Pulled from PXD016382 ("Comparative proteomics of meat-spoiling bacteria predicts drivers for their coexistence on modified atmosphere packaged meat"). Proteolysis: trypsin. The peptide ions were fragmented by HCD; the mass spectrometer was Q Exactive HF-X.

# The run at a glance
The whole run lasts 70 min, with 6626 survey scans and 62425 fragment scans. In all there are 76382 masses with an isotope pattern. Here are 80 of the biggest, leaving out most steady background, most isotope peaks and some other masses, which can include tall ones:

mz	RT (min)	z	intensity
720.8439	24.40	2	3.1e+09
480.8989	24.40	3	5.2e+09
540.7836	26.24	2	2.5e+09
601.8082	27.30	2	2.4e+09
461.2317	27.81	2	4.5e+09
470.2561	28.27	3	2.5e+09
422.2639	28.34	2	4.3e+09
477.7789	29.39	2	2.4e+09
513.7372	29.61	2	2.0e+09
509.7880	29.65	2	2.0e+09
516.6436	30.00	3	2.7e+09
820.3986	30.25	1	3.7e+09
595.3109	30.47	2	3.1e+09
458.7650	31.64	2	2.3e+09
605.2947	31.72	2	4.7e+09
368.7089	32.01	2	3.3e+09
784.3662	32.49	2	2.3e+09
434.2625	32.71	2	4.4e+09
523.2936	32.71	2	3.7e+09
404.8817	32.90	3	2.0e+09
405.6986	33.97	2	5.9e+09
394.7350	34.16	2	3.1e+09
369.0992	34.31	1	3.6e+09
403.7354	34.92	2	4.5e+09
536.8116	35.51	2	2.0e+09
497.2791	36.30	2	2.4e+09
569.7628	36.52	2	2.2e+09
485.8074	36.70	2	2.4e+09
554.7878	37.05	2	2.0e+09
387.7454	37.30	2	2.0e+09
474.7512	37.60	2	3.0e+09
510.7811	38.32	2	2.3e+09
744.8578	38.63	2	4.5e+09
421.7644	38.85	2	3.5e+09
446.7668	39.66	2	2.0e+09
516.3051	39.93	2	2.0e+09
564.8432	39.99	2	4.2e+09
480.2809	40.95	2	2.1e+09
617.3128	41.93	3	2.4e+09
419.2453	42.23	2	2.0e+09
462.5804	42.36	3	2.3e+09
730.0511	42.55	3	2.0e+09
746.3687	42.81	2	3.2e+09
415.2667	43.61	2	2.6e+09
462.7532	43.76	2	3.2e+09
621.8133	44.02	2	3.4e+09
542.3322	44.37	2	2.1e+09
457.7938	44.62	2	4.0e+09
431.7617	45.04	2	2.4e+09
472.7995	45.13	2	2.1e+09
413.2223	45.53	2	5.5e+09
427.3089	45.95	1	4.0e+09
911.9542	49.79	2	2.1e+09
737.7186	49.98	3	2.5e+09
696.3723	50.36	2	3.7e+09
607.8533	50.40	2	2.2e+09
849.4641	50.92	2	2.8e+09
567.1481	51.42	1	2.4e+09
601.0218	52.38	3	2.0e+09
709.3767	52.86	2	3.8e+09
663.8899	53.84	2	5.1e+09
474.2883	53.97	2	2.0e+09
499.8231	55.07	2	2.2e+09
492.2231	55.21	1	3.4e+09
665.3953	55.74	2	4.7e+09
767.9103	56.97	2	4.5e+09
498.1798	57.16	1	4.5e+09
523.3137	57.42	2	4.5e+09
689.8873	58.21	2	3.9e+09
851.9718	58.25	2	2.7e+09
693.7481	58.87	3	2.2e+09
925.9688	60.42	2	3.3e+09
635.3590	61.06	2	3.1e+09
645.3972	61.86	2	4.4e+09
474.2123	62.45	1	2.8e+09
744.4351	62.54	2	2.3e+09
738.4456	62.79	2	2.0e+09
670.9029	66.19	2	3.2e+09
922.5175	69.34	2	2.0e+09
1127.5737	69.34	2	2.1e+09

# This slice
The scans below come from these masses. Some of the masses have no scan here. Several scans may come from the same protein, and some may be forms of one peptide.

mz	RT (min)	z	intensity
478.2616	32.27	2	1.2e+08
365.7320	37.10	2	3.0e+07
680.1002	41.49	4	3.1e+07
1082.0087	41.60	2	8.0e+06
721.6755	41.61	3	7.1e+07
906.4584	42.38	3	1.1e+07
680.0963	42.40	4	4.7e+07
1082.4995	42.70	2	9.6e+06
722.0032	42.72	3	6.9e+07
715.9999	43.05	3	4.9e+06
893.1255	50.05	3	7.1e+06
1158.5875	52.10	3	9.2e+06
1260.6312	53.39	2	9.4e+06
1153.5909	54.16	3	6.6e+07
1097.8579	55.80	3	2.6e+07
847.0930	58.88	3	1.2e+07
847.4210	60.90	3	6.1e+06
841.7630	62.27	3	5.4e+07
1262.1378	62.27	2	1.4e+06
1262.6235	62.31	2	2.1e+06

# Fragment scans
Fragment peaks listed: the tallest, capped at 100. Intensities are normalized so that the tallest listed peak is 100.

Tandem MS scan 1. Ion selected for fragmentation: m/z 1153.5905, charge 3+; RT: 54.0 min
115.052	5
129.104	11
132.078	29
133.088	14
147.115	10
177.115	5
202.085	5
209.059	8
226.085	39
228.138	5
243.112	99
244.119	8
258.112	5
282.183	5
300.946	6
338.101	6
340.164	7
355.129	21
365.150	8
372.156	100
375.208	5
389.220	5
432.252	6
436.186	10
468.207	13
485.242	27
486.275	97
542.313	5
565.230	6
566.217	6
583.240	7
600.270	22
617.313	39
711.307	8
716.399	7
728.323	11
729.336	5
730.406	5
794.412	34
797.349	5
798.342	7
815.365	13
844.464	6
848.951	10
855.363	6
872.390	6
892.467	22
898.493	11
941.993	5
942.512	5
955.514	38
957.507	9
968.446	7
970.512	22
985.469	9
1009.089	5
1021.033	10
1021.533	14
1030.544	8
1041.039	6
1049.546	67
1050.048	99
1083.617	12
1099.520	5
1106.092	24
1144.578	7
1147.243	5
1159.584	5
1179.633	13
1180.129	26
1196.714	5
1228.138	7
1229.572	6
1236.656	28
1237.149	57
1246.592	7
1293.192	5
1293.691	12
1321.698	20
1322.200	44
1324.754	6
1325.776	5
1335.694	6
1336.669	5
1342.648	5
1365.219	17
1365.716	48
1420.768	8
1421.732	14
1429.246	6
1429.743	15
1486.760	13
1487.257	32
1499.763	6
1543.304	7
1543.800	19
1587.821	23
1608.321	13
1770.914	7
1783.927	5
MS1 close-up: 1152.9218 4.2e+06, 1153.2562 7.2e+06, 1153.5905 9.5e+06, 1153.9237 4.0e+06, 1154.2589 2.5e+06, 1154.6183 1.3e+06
Candidates, best first: {"NQELDQSGINFIGTGVSGGEEGALKGPAIMPGGQK with an M+2 precursor": "98%"}
Source protein: 6-phosphogluconate dehydrogenase, decarboxylating (gndA, A0AAW9K7Q2)
Annotation:
372.156 b3
243.112 b2
1050.048 y23++ iso1
486.275 y5
1049.546 y23++
1237.149 y26++ iso1
1365.716 y29++ iso1
1322.200 y28++ iso1
617.313 y6
226.085 b2-NH3
955.514 y10
1487.257 y31++ iso1
1236.656 y26++
485.242 b4
1180.129 y25++ iso1
1106.092 y24++
970.512 y21++
600.270 b5
892.467 y19++
355.129 b3-NH3
1321.698 y28++
1543.800 y32++ iso1
1365.219 y29++
1429.743 y30++ iso1
1021.533 y22++ iso1
1179.633 y25++
815.365 b7
1486.760 y31++
1293.691 y27++ iso1
1083.617 y11
898.493 y9
728.323 b6
129.104 y1-H2O
147.115 y1
848.951 y18++
1021.033 y22++
985.469 b9
711.307 b6-NH3
340.164 int. PGGQ
1228.138 y26-NH3++
1246.592 b11
798.342 b7-NH3
968.446 b9-NH3
583.240 b5-NH3
1543.304 y32++
1324.754 y14
1041.039 y23-NH3++
1229.572 b11-NH3
1429.246 y30++
872.390 b8
855.363 b8-NH3
1099.520 b10
202.085 int. SGG
282.183 int. PAI
1293.192 y27++
389.220 y4
375.208 int. INF
1783.927 y19
1342.648 b12-NH3
542.313 y11++
115.052 int. GG
797.349 b7-H2O
258.112 int. QE
1147.243 parent-NH3+++
228.138 int. IN
941.993 y20++
730.406 y7

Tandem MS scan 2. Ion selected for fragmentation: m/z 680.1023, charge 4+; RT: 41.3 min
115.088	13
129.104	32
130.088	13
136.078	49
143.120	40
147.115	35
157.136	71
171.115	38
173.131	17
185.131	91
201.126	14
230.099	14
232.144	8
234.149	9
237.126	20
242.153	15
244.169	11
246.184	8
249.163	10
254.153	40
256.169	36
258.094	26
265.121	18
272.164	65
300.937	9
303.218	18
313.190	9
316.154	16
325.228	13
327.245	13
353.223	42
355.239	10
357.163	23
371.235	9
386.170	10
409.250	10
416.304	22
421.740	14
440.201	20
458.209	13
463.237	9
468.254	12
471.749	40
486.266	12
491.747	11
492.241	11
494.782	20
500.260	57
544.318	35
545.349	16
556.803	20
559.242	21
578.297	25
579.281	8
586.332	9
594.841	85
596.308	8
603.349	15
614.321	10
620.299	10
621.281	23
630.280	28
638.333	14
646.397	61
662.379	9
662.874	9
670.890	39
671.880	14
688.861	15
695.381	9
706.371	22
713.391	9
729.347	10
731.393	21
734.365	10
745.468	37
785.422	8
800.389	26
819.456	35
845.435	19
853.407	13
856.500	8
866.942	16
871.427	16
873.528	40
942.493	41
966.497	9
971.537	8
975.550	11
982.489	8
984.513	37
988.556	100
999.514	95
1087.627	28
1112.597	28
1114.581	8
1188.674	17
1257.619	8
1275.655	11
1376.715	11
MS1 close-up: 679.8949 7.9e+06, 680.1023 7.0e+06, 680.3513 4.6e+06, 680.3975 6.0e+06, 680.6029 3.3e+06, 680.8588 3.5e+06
Candidates, best first: {"IAAVAKEDGEPC(+57.02)VTYIGPNGAGHYVK with an M+1 precursor": "99%"}
Source protein: 6-phosphogluconate dehydrogenase, decarboxylating (gndA, A0AAW9K7Q2)
Annotation:
999.514 y10
185.131 b2
157.136 a2
500.260 y10++
136.078 Imm-Y
942.493 y9
471.749 y9++
984.513 b10
256.169 b3
147.115 y1
129.104 y1-H2O
1112.597 y11
578.297 y16+++
621.281 int. PC(+57.02)VTY
357.163 int. PC(+57.02)V
731.393 y7
556.803 y11++
845.435 y8
866.942 y16++
688.861 y13++
242.153 int. AAV
638.333 y12++
327.245 a4
458.209 int. PC(+57.02)VT
130.088 y1-NH3
491.747 y10-NH3++
1275.655 y12
1376.715 y13
355.239 b4
409.250 y3
734.365 int. PC(+57.02)VTYI
463.237 y9-NH3++
313.190 int. AAVA
966.497 b10-H2O
982.489 y10-NH3
1257.619 y24-H2O++
246.184 y2

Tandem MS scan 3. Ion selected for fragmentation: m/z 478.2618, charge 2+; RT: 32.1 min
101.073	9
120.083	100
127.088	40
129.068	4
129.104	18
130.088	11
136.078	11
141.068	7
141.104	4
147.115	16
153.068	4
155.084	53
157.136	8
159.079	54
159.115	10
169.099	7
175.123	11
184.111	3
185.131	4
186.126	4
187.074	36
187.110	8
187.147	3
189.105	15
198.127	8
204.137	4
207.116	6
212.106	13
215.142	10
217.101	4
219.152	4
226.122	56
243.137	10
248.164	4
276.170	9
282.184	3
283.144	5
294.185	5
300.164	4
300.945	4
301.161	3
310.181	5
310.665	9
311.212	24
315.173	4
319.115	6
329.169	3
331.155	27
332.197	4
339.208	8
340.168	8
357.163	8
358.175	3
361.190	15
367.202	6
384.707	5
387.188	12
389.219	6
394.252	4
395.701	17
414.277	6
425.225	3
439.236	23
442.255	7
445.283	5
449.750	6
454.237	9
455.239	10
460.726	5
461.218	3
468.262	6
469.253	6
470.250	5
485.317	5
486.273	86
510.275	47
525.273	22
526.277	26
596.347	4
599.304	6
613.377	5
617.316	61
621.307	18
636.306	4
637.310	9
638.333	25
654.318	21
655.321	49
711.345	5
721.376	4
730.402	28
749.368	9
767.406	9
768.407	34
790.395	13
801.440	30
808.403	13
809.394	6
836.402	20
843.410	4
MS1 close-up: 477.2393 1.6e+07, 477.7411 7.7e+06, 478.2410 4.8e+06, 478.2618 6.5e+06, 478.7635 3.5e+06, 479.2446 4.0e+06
Candidates, best first: {"GPAIMPGGQK": "95%"}
Source protein: 6-phosphogluconate dehydrogenase, decarboxylating (gndA, A0AAW9K7Q2)
Annotation:
486.273 y5
617.316 y6
226.122 b3
155.084 b2
127.088 a2
801.440 y8
730.402 y7
311.212 a4
129.104 y1-H2O
147.115 y1
212.106 int. PGG
130.088 y1-NH3
101.073 Imm-Q
339.208 b4
340.168 int. PGGQ
198.127 a3
442.255 a5
449.750 y9++
389.219 y4
469.253 parent-H2O++
470.250 b5
332.197 y3
315.173 y3-NH3
282.184 int. PAI
Further peaks fit a co-eluting peptide: DALEASGYK (2+, m/z 477.24): b2 187.074, y2 310.181, y3 367.202, y4 454.237, y5 525.273, y6 654.318, y7 767.406

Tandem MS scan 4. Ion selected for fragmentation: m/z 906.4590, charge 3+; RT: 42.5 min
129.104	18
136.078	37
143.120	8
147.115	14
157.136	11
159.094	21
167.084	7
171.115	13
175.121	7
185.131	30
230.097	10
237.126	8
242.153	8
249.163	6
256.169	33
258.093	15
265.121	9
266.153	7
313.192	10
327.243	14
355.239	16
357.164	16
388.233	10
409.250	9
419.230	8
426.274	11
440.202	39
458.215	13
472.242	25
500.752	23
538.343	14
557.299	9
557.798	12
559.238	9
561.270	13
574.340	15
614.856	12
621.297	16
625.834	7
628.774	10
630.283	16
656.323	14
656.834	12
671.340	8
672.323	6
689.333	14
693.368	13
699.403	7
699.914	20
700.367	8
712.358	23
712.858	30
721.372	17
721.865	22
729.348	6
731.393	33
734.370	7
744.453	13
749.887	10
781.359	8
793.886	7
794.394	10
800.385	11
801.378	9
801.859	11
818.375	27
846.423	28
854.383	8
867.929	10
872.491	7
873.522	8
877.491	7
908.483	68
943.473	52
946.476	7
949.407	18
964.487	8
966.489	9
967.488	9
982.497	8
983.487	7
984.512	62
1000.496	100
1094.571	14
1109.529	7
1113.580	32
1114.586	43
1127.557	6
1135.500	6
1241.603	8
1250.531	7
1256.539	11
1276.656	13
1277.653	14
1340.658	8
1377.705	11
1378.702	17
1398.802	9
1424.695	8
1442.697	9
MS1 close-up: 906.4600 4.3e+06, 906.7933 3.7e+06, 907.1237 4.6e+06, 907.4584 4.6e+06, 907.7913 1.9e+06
Candidates, best first: {"IAAVAKEDGEPC(+57.02)VTYIGPN(+0.98)GAGHYVK": "98%"}
Source protein: 6-phosphogluconate dehydrogenase, decarboxylating (gndA, A0AAW9K7Q2)
Annotation:
1000.496 y10
984.512 b10
943.473 y9
1114.586 y11 iso1
136.078 Imm-Y
256.169 b3
731.393 y7
1113.580 y11
185.131 b2
712.858 b14-H2O++ iso1
846.423 y8
472.242 y9++
712.358 b14-H2O++
500.752 y10++
129.104 y1-H2O
1378.702 y13 iso1
621.297 b12++
355.239 b4
357.164 int. PC(+57.02)V
258.093 int. PC(+57.02)
147.115 y1
327.243 a4
1277.653 y12 iso1
171.115 int. AV
1276.656 y12
458.215 int. PC(+57.02)VT
557.798 y11++ iso1
157.136 a2
1377.705 y13
426.274 b5
313.192 int. AAVA
794.394 b15-H2O++ iso1
230.097 int. PC(+57.02)-CO
265.121 int. TY
557.299 y11++
967.488 b10-NH3
409.250 y3
1241.603 b12
419.230 b9-H2O++
1340.658 b13
143.120 int. AV-CO
237.126 int. TY-CO
1424.695 b14-NH3
242.153 int. AAV
793.886 b15-H2O++

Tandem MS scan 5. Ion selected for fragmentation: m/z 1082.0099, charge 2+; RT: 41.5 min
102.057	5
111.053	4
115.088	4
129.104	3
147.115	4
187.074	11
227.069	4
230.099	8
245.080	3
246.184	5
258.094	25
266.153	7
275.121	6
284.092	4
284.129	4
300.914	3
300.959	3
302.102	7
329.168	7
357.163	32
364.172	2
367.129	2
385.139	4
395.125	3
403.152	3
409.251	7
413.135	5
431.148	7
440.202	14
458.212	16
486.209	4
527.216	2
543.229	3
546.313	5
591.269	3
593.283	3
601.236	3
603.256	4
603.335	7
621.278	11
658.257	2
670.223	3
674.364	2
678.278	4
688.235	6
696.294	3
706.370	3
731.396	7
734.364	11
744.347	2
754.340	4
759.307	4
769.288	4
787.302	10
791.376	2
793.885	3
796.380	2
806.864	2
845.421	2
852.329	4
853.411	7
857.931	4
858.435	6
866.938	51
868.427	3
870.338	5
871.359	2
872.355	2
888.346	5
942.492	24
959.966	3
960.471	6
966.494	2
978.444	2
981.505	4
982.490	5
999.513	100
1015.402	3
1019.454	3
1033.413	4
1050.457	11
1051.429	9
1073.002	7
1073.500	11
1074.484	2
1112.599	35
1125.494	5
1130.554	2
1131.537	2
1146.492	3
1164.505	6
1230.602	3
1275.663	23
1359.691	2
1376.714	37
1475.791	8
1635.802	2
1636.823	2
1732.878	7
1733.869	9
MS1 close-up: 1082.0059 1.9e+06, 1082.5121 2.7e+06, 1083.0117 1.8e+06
Compared with scan 4, the neutral mass is about 554.35 Da lighter. The peaks in common include scan 4's y1, y3 and y7.
Candidates, best first: {"EDGEPC(+57.02)VTYIGPNGAGHYVK": "99%"}
Source protein: 6-phosphogluconate dehydrogenase, decarboxylating (gndA, A0AAW9K7Q2)
Annotation:
999.513 y10
866.938 y16++
1376.714 y13
1112.599 y11
357.163 int. PC(+57.02)V
258.094 int. PC(+57.02)
942.492 y9
1275.663 y12
458.212 int. PC(+57.02)VT
734.364 int. PC(+57.02)VTYI
187.074 int. GE
1073.500 parent-NH3++
621.278 int. PC(+57.02)VTY
787.302 b7
1051.429 b9
1733.869 y16 iso1
1475.791 y14
230.099 int. PC(+57.02)-CO
603.335 y5
431.148 b4
302.102 b3
731.396 y7
1732.878 y16
409.251 y3
1073.002 parent-H2O++
688.235 b6
858.435 y16-NH3++
960.471 y18++ iso1
1164.505 b10
888.346 b8
413.135 b4-H2O
246.184 y2
982.490 y10-NH3
102.057 a1
870.338 b8-H2O
546.313 y4
1033.413 b9-H2O
486.209 int. EPC(+57.02)V
147.115 y1
857.931 y16-H2O++
227.069 b2-H2O
759.307 a7
769.288 b7-H2O
284.129 int. GEP
284.092 b3-H2O
245.080 b2
403.152 a4
959.966 y18++
1146.492 b10-H2O
670.223 b6-H2O
129.104 y1-H2O
674.364 y6
1635.802 y15
1359.691 y13-NH3

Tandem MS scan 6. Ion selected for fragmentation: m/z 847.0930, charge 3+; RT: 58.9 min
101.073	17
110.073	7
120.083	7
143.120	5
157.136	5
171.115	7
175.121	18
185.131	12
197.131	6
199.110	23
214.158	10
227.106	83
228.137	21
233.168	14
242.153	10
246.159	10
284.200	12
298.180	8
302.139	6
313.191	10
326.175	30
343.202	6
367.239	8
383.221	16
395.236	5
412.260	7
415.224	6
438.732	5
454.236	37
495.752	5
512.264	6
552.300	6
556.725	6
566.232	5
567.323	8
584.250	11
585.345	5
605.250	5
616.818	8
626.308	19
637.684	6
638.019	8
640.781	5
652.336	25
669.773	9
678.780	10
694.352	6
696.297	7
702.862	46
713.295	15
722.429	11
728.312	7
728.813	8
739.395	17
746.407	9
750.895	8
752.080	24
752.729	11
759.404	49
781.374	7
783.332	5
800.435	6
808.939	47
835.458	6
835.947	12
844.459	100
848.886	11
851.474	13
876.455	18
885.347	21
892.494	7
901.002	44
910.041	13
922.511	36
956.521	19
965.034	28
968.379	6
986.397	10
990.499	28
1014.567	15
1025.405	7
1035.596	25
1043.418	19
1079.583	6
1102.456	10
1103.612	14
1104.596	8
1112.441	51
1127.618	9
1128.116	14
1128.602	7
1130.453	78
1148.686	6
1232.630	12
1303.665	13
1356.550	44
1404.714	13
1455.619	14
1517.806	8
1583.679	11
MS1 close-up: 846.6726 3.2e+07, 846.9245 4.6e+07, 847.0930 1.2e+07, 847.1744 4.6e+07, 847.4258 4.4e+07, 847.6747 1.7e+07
Candidates, best first: {"MVHNGIEYGDM(+15.99)QLIAESYALLR": "90%"}
Source protein: 6-phosphogluconate dehydrogenase, decarboxylating (gndA, A0AAW9K7Q2)
Annotation:
922.511 y8
652.336 b6
1035.596 y9
175.121 y1
101.073 Imm-Q
851.474 y7
722.429 y6
110.073 Imm-H
696.297 b12++
781.374 b7
1148.686 y10

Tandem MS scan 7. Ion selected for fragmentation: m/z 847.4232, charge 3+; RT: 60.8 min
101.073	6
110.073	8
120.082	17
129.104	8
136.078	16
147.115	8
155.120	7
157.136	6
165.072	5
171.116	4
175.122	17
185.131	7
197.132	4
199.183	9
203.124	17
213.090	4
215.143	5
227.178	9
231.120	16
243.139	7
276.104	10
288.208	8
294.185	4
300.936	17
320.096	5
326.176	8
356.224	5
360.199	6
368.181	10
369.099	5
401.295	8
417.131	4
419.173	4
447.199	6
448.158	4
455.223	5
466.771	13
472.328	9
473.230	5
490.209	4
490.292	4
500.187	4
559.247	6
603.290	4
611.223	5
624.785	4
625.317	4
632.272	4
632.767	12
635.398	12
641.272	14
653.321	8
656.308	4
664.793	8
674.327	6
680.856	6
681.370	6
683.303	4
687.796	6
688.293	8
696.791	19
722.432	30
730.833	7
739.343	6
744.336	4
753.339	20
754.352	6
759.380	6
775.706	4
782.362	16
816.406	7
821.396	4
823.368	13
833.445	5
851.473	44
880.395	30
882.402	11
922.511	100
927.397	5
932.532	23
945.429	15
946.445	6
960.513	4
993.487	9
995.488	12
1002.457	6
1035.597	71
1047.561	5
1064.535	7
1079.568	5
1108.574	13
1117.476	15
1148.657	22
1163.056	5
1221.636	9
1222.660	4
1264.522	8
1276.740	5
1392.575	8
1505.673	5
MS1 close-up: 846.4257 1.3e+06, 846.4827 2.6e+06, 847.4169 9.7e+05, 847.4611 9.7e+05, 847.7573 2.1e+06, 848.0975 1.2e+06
Against scan 6, the neutral mass is about 0.99 Da heavier. Recurring here: that scan's y1, y6, y7, y8 and y9. Shifted by that mass, divided by the ion's charge: scan 6's b6 to 653.321, b7 to 782.362, b12++ to 696.791.
Candidates, best first: {"MVHN(+0.98)GIEYGDM(+15.99)QLIAESYALLR": "95%"}
Source protein: 6-phosphogluconate dehydrogenase, decarboxylating (gndA, A0AAW9K7Q2)
Annotation:
922.511 y8
1035.597 y9
851.473 y7
722.432 y6
753.339 b13++
696.791 b12++
203.124 a2
175.122 y1
231.120 b2
136.078 Imm-Y
782.362 b7
945.429 b8
1117.476 b10
632.767 b11++
635.398 y5
368.181 b3
276.104 int. M(+15.99)Q
227.178 int. LI
472.328 y4
199.183 int. LI-CO
688.293 b12-H2O++ iso1
110.073 Imm-H
401.295 y3
288.208 y2
1392.575 b12
1264.522 b11
653.321 b6
185.131 int. IA
243.139 int. IE
559.247 b10++
1002.457 b9
687.796 b12-H2O++
101.073 Imm-Q
157.136 int. IA-CO
215.143 int. IE-CO
1276.740 y11
1505.673 b13
320.096 int. GDM(+15.99)
448.158 int. GDM(+15.99)Q
171.116 int. GI
625.317 a6
744.336 b13-H2O++

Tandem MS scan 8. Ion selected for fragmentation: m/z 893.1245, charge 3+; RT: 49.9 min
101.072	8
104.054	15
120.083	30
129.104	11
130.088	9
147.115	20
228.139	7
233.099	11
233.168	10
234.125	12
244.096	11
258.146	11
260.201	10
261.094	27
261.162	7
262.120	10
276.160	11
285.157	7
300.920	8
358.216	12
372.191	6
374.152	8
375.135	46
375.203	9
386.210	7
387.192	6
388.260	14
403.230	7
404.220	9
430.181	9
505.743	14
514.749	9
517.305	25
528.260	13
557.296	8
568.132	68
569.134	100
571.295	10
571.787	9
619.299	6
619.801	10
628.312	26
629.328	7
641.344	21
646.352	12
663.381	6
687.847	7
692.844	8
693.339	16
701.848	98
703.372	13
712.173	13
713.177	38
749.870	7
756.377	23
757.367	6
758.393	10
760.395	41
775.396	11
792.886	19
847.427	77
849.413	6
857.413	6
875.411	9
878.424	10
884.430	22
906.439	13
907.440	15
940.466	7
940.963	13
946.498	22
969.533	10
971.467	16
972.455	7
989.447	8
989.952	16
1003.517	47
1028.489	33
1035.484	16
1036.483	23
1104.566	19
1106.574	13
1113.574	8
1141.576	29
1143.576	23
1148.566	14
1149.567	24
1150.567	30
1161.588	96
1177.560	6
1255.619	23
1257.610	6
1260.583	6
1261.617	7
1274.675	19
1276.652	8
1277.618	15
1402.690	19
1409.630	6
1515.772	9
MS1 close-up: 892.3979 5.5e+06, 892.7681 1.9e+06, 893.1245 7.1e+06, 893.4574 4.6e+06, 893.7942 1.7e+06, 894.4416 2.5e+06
Candidates, best first: {"RNQELDQSGINFIGTGVSGGEEGALK with an M+1 precursor": "90%"}
Source protein: 6-phosphogluconate dehydrogenase, decarboxylating (gndA, A0AAW9K7Q2)
Annotation:
701.848 b12++
1161.588 y13
847.427 y9
1003.517 y11
760.395 y8
1028.489 b9
120.083 Imm-F
1141.576 b10
628.312 b11++
517.305 y5
1255.619 b11
756.377 b6
1143.576 y13-H2O
946.498 y10
884.430 b7
641.344 b5
147.115 y1
1104.566 y12
1274.675 y14
1402.690 b12
971.467 b8
693.339 b12-NH3++
388.260 y4
505.743 b9-H2O++
703.372 y7
528.260 b4
646.352 y6
234.125 int. NF-CO
129.104 y1-H2O
244.096 int. DQ
260.201 y2
758.393 b13++
571.295 b10++
233.168 int. FI-CO
619.801 b11-NH3++
262.120 int. NF
130.088 y1-NH3
1515.772 b13
514.749 b9++
692.844 b12-H2O++
1113.574 a10
101.072 Imm-Q
386.210 int. QSGI
629.328 y14-NH3++
228.139 int. IN
261.162 int. FI
372.191 y8-NH3++

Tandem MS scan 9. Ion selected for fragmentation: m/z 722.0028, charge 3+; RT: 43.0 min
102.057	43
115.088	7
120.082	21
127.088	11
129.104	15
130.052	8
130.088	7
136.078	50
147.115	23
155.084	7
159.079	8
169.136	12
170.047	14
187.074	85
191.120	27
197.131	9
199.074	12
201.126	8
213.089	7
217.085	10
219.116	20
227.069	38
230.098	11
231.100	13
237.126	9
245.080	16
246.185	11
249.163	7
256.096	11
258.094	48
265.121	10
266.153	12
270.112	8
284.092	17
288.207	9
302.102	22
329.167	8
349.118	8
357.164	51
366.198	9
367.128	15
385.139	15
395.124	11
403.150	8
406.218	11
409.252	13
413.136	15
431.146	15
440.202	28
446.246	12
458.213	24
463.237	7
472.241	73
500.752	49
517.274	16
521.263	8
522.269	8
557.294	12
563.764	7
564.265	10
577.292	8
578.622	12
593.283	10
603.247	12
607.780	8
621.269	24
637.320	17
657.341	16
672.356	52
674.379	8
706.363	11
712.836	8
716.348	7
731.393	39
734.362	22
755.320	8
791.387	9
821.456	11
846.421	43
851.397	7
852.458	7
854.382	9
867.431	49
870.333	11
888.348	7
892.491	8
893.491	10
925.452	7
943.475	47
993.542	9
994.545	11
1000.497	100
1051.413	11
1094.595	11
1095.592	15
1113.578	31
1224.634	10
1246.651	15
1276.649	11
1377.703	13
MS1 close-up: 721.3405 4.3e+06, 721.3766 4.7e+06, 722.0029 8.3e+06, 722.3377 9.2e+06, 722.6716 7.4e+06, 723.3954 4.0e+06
Against scan 5, this peptide measures about 0.98 Da heavier. The peaks in common include that scan's b3, b4, b8, b9, y1, y2, y3 and y7. Shifted by that mass: scan 5's y9 to 943.475, y10 to 1000.497, y11 to 1113.578, y12 to 1276.649, y13 to 1377.703.
Candidates, best first: {"EDGEPC(+57.02)VTYIGPN(+0.98)GAGHYVK": "99%"}
Source protein: 6-phosphogluconate dehydrogenase, decarboxylating (gndA, A0AAW9K7Q2)
Annotation:
1000.497 y10
187.074 int. GE
472.241 y9++
357.164 int. PC(+57.02)V
136.078 Imm-Y
500.752 y10++
867.431 y16++
258.094 int. PC(+57.02)
943.475 y9
102.057 a1
846.421 y8
731.393 y7
227.069 b2-H2O
1113.578 y11
458.213 int. PC(+57.02)VT
147.115 y1
734.362 int. PC(+57.02)VTYI
302.102 b3
284.092 b3-H2O
657.341 y6-NH3
245.080 b2
431.146 b4
413.136 b4-H2O
129.104 y1-H2O
1377.703 y13
409.252 y3
557.294 y11++
1051.413 b9
870.333 b8-H2O
1276.649 y12
230.098 int. PC(+57.02)-CO
246.185 y2
127.088 int. GP-CO
217.085 a2
265.121 int. TY
366.198 y7++
237.126 int. TY-CO
270.112 int. GPN(+0.98)
159.079 int. GE-CO
201.126 int. VT
403.150 a4
155.084 int. GP
130.088 y1-NH3
888.348 b8
213.089 int. PN(+0.98)

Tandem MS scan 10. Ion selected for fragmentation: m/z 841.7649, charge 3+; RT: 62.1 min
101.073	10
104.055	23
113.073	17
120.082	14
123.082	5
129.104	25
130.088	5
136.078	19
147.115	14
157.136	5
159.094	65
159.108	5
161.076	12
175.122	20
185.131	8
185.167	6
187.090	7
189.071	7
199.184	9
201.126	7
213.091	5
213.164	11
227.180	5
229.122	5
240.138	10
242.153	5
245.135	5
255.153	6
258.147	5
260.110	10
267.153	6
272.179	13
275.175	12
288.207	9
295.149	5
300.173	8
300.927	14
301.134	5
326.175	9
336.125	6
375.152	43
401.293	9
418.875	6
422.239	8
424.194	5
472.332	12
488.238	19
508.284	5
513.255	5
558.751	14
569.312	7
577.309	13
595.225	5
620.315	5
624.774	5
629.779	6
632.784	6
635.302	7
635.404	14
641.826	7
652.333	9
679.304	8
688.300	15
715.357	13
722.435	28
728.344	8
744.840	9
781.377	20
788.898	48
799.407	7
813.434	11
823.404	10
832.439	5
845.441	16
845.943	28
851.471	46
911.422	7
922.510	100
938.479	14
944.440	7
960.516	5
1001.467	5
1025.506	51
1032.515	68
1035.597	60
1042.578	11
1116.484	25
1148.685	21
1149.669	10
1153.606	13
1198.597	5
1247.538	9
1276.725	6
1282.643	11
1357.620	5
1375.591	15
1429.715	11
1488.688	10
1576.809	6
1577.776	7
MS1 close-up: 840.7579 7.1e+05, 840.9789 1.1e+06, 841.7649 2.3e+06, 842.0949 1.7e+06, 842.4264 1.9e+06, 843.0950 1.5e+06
Relative to scan 6, the neutral mass is about 15.98 Da lighter. Recurring here: that scan's b6, b7, y1, y6, y7, y8, y9 and y10. Shifted by that mass, divided by the ion's charge: scan 6's b12++ to 688.300.
Candidates, best first: {"MVHNGIEYGDMQLIAESYALLR": "99%"}
Source protein: 6-phosphogluconate dehydrogenase, decarboxylating (gndA, A0AAW9K7Q2)
Annotation:
922.510 y8
1035.597 y9
851.471 y7
722.435 y6
1116.484 b10
104.055 Imm-M
1148.685 y10
781.377 b7
175.122 y1
136.078 Imm-Y
688.300 b12++
1375.591 b12
635.404 y5
558.751 b10++
472.332 y4
101.073 Imm-Q
1488.688 b13
288.207 y2
401.293 y3
744.840 b13++
1247.538 b11
652.333 b6
679.304 b12-H2O++
635.302 b6-NH3
944.440 b8
336.125 int. YGD
1001.467 b9

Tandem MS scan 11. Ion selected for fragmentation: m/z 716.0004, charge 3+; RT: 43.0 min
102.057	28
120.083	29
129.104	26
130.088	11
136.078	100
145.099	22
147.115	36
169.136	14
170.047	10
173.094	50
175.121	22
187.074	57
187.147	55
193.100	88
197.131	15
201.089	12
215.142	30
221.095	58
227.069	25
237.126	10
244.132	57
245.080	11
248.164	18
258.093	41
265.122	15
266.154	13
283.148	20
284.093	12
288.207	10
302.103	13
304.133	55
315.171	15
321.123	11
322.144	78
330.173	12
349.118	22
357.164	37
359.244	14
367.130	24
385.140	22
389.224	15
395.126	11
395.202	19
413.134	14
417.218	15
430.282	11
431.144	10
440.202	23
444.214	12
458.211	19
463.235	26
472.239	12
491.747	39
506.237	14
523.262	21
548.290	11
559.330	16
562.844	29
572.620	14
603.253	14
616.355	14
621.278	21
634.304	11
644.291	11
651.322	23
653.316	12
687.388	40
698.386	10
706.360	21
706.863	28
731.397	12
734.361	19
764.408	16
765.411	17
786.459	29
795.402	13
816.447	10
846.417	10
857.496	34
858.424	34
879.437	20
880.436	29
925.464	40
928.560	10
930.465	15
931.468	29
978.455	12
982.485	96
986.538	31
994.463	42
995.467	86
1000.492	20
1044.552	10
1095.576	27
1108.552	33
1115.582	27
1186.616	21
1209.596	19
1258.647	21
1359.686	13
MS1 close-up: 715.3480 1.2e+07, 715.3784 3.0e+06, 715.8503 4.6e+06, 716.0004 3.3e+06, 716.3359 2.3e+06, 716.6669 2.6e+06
Candidates, best first: {"EDGEPC(+57.02)VTYIGPN(-17.03)GAGHYVK": "40%"}
Source protein: 6-phosphogluconate dehydrogenase, decarboxylating (gndA, A0AAW9K7Q2), if the peptide is right
Annotation:
136.078 Imm-Y
982.485 y10
925.464 y9
491.747 y10++
357.164 int. PC(+57.02)V
147.115 y1
858.424 y16++
102.057 a1
1095.576 y11
129.104 y1-H2O
463.235 y9++
227.069 b2-H2O
621.278 int. PC(+57.02)VTY
1258.647 y12
734.361 int. PC(+57.02)VTYI
458.211 int. PC(+57.02)VT
413.134 b4-H2O
1359.686 y13
302.103 b3
731.397 y7
284.093 b3-H2O
130.088 y1-NH3
548.290 y11++
245.080 b2
431.144 b4

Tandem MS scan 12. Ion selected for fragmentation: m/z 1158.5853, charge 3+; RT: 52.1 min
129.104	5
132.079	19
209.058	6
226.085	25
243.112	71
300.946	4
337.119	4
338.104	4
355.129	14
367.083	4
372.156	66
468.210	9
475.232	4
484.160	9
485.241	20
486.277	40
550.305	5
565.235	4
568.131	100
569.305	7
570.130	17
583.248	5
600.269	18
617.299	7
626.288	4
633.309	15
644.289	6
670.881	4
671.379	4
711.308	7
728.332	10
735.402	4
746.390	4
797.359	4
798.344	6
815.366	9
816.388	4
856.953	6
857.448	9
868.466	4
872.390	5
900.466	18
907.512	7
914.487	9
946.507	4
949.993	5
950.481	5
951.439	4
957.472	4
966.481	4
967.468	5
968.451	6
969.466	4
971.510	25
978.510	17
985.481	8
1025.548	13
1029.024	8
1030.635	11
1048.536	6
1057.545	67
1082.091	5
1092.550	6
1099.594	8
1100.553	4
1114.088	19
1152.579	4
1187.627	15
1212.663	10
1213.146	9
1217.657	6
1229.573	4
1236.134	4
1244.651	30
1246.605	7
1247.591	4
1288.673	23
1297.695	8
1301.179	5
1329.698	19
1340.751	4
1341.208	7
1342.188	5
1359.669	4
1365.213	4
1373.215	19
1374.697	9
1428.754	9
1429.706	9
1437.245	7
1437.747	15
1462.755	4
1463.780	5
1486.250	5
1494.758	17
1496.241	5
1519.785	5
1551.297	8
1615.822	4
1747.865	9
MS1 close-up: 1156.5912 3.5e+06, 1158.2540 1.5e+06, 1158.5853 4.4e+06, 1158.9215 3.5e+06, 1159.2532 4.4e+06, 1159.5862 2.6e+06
Candidates, best first: {"NQELDQSGINFIGTGVSGGEEGALKGPAIM(+15.99)PGGQK with an M+1 precursor": "90%"}
Source protein: 6-phosphogluconate dehydrogenase, decarboxylating (gndA, A0AAW9K7Q2)
Annotation:
243.112 b2
1057.545 y23++
372.156 b3
486.277 y5
1244.651 y26++
971.510 y10
226.085 b2-NH3
485.241 b4
1373.215 y29++
1114.088 y24++
1329.698 y28++
900.466 y19++
600.269 b5
1494.758 y31++
978.510 y21++
1187.627 y25++
1437.747 y30++ iso1
633.309 y6
355.129 b3-NH3
1025.548 y23-CH4SO++
728.332 b6
468.210 b4-NH3
815.366 b7
914.487 y9
857.448 y18++ iso1
1551.297 y32++
985.481 b9
1297.695 y28-CH4SO++
1099.594 y11
1029.024 y22++
1437.245 y30++
907.512 y10-CH4SO
711.308 b6-NH3
1341.208 y29-CH4SO++
968.451 b9-NH3
856.953 y18++
798.344 b7-NH3
1048.536 y23-H2O++
1486.250 y31-NH3++
583.248 b5-NH3
872.390 b8
949.993 y20++
967.468 b9-H2O
1301.179 y27++
550.305 y11++
1082.091 y24-CH4SO++
129.104 y1-H2O
957.472 a9
1152.579 parent-NH3+++
868.466 y19-CH4SO++
1340.751 y14
1236.134 y26-NH3++
1462.755 y31-CH4SO++
946.507 y21-CH4SO++
1615.822 y33++
671.379 y14++ iso1
735.402 y15++
797.359 b7-H2O
746.390 y7
670.881 y14++
1359.669 b12

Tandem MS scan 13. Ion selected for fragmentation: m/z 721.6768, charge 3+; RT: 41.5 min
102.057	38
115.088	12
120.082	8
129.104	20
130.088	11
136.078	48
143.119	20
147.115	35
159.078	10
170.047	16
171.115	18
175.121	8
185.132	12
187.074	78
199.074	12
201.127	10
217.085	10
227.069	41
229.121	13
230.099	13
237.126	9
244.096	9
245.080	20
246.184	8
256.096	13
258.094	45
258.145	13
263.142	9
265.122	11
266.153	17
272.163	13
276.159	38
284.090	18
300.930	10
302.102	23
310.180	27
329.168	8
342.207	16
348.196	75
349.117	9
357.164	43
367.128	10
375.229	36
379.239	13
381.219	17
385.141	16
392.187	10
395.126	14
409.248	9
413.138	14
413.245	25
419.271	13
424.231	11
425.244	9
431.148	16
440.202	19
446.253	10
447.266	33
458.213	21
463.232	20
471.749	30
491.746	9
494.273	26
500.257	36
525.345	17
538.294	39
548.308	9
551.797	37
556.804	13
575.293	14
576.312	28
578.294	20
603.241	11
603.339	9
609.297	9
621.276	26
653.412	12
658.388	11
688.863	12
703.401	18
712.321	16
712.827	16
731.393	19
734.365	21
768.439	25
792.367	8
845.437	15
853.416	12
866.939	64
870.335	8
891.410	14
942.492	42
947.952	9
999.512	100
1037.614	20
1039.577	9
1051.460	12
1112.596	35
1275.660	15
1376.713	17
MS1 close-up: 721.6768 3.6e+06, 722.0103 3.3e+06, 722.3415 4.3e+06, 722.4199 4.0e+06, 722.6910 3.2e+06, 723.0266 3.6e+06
The same neutral mass as scan 5, at another charge and at about the same time. Shared peaks include scan 5's y3, y7, y9, y10, y11, y12, y13 and y16++.
Candidates, best first: {"EDGEPC(+57.02)VTYIGPNGAGHYVK": "99%"}
Source protein: 6-phosphogluconate dehydrogenase, decarboxylating (gndA, A0AAW9K7Q2)
Annotation:
999.512 y10
866.939 y16++
136.078 Imm-Y
357.164 int. PC(+57.02)V
942.492 y9
227.069 b2-H2O
102.057 a1
500.257 y10++
147.115 y1
1112.596 y11
471.749 y9++
621.276 int. PC(+57.02)VTY
302.102 b3
734.365 int. PC(+57.02)VTYI
458.213 int. PC(+57.02)VT
245.080 b2
463.232 y9-NH3++
129.104 y1-H2O
731.393 y7
284.090 b3-H2O
1376.713 y13
431.148 b4
845.437 y8
1275.660 y12
413.138 b4-H2O
556.804 y11++
688.863 y13++
130.088 y1-NH3
217.085 a2
491.746 y10-NH3++
409.248 y3
870.335 b8-H2O
246.184 y2

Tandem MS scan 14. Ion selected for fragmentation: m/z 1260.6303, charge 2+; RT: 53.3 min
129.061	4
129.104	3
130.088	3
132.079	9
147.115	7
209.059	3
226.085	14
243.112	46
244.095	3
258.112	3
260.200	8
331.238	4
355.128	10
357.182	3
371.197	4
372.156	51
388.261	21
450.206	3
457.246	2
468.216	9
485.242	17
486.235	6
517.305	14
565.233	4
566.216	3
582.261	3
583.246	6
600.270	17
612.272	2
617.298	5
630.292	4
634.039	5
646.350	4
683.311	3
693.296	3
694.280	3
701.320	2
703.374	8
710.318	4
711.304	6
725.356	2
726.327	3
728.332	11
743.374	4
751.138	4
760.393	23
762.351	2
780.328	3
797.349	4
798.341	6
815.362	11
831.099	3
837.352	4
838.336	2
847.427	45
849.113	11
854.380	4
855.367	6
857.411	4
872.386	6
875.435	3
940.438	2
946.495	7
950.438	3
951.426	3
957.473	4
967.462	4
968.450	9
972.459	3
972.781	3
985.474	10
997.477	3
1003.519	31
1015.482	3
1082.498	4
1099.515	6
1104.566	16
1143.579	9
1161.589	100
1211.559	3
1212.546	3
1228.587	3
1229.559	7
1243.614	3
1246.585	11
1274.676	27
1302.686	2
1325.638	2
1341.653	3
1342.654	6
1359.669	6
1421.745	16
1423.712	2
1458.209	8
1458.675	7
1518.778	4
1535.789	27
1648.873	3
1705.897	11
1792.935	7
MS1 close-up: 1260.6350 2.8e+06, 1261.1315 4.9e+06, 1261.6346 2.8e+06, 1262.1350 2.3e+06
Candidates, best first: {"NQELDQSGINFIGTGVSGGEEGALK": "99%"}
Source protein: 6-phosphogluconate dehydrogenase, decarboxylating (gndA, A0AAW9K7Q2)
Annotation:
1161.589 y13
372.156 b3
243.112 b2
847.427 y9
1003.519 y11
1535.789 y16
1274.676 y14
760.393 y8
388.261 y4
485.242 b4
600.270 b5
1104.566 y12
1421.745 y15
517.305 y5
226.085 b2-NH3
1705.897 y18
1246.585 b11
728.332 b6
815.362 b7
355.128 b3-NH3
985.474 b9
468.216 b4-NH3
1143.579 y13-H2O
968.450 b9-NH3
703.374 y7
260.200 y2
946.495 y10
1792.935 y19
147.115 y1
1229.559 b11-NH3
855.367 b8-NH3
711.304 b6-NH3
1359.669 b12
872.386 b8
798.341 b7-NH3
583.246 b5-NH3
1342.654 b12-NH3
1099.515 b10
1082.498 b10-NH3
967.462 b9-H2O
854.380 b8-H2O
957.473 a9
743.374 y8-NH3
646.350 y6
331.238 y3
797.349 b7-H2O
710.318 b6-H2O
371.197 int. QEL
582.261 b5-H2O
1648.873 y17
130.088 y1-NH3
129.104 y1-H2O
244.095 int. DQ
258.112 int. QE
357.182 int. LDQ
1341.653 b12-H2O
457.246 a4

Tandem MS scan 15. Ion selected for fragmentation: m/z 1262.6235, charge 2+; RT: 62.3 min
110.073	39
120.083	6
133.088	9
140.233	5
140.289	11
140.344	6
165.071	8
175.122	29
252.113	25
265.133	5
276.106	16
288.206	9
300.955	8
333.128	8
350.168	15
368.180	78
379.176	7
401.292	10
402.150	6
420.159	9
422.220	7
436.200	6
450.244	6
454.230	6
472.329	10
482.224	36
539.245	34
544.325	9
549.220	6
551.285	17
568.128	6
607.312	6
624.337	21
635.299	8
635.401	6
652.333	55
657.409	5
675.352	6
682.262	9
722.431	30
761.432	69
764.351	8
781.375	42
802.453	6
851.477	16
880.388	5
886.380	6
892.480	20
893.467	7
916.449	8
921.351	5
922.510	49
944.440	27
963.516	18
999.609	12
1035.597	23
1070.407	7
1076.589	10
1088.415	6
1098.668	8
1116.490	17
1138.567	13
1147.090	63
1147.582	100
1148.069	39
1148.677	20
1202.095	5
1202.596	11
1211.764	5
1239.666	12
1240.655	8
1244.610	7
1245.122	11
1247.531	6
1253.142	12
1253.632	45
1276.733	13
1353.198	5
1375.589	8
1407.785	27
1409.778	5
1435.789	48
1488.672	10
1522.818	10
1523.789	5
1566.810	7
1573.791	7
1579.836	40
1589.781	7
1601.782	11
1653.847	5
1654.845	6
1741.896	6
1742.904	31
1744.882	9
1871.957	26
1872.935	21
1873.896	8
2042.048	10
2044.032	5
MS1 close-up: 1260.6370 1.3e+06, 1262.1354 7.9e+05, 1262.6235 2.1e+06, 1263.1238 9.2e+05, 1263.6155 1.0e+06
Candidates, best first: {"MVHNGIEYGDMQLIAESYALLR with an M+1 precursor": "90%"}
Source protein: 6-phosphogluconate dehydrogenase, decarboxylating (gndA, A0AAW9K7Q2)
Annotation:
1147.582 y20++ iso1
368.180 b3
1147.090 y20++
652.333 b6
922.510 y8
1253.632 parent-NH3++
781.375 b7
1579.836 y14
110.073 Imm-H
482.224 b4
539.245 b5
1742.904 y15
722.431 y6
175.122 y1
944.440 b8
1407.785 y12
1871.957 y16
252.113 int. HN
1035.597 y9
624.337 a6
1148.677 y10
1116.490 b10
851.477 y7
350.168 b3-H2O
1138.567 y20-NH3++
1276.733 y11
1253.142 parent-H2O++
1601.782 b14
1522.818 y13
401.292 y3
472.329 y4
2042.048 y18
1488.672 b13
288.206 y2
635.299 b6-NH3
1375.589 b12
764.351 b7-NH3
916.449 a8
422.220 int. HNGI
635.401 y5
454.230 a4
1247.531 b11

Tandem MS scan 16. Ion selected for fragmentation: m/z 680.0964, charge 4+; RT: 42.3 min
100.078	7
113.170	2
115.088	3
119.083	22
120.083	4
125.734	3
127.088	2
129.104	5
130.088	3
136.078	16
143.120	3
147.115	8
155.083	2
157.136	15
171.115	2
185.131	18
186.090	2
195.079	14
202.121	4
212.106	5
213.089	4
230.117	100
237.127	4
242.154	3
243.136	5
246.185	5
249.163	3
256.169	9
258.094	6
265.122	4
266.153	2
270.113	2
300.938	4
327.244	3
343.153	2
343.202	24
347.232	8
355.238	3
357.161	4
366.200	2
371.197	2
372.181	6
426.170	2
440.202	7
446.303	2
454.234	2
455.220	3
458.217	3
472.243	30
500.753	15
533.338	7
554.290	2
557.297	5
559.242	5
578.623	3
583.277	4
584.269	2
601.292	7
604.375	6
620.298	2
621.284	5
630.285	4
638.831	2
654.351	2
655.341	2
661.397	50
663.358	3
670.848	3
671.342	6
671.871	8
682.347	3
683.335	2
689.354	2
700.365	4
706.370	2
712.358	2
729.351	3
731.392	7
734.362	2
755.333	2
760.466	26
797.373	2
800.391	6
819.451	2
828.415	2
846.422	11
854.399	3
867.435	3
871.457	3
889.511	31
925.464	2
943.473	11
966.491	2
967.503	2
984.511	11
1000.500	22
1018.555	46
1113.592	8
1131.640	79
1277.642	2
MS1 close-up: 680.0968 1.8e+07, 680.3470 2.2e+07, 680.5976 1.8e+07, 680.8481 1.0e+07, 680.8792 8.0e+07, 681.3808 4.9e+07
Same neutral mass as scan 4, in a different charge state and at about the same time. Shared peaks include that scan's y7, y8, y9, y9++, y10, y10++, y11 and y11++.
Candidates, best first: {"IAAVAKEDGEPC(+57.02)VTYIGPN(+0.98)GAGHYVK": "99%"}
Source protein: 6-phosphogluconate dehydrogenase, decarboxylating (gndA, A0AAW9K7Q2)
Annotation:
472.243 y9++
1000.500 y10
185.131 b2
136.078 Imm-Y
500.753 y10++
157.136 a2
984.511 b10
846.422 y8
943.473 y9
256.169 b3
1113.592 y11
147.115 y1
731.392 y7
557.297 y11++
129.104 y1-H2O
246.185 y2
357.161 int. PC(+57.02)V
242.154 int. AAV
578.623 y16+++
130.088 y1-NH3
355.238 b4
327.244 a4
867.435 y16++
712.358 b14-H2O++
270.113 int. GPN(+0.98)
689.354 y13++
734.362 int. PC(+57.02)VTYI
366.200 y7++
638.831 y12++
186.090 int. GAG

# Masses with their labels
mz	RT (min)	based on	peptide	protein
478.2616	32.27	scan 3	GPAIMPGGQK	gndA
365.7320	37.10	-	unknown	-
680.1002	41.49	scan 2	IAAVAKEDGEPC(+57.02)VTYIGPNGAGHYVK with an M+1 precursor	gndA
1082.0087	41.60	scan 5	EDGEPC(+57.02)VTYIGPNGAGHYVK	gndA
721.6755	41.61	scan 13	EDGEPC(+57.02)VTYIGPNGAGHYVK	gndA
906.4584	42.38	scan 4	IAAVAKEDGEPC(+57.02)VTYIGPN(+0.98)GAGHYVK	gndA
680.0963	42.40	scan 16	IAAVAKEDGEPC(+57.02)VTYIGPN(+0.98)GAGHYVK	gndA
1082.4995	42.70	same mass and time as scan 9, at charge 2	EDGEPC(+57.02)VTYIGPN(+0.98)GAGHYVK	gndA
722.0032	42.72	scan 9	EDGEPC(+57.02)VTYIGPN(+0.98)GAGHYVK	gndA
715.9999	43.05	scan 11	EDGEPC(+57.02)VTYIGPN(-17.03)GAGHYVK (only a guess)	gndA, if the peptide is right
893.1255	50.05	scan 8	RNQELDQSGINFIGTGVSGGEEGALK with an M+1 precursor	gndA
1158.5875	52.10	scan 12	NQELDQSGINFIGTGVSGGEEGALKGPAIM(+15.99)PGGQK with an M+1 precursor	gndA
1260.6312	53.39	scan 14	NQELDQSGINFIGTGVSGGEEGALK	gndA
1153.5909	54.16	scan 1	NQELDQSGINFIGTGVSGGEEGALKGPAIMPGGQK with an M+2 precursor	gndA
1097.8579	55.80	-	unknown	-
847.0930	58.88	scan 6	MVHNGIEYGDM(+15.99)QLIAESYALLR	gndA
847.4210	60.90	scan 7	MVHN(+0.98)GIEYGDM(+15.99)QLIAESYALLR	gndA
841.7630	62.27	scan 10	MVHNGIEYGDMQLIAESYALLR	gndA
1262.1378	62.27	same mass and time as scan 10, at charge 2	MVHNGIEYGDMQLIAESYALLR	gndA
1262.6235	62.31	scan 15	MVHNGIEYGDMQLIAESYALLR with an M+1 precursor	gndA

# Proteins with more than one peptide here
- Scans 1, 2, 3, 4, 5, 6, 7, 8, 9, 10, 12, 13, 14, 15 and 16: 7 peptides of 6-phosphogluconate dehydrogenase, decarboxylating (gndA, A0AAW9K7Q2). These scans cover residues 111-146 and 159-206 of its 475 residues. Scan 11 may belong here too.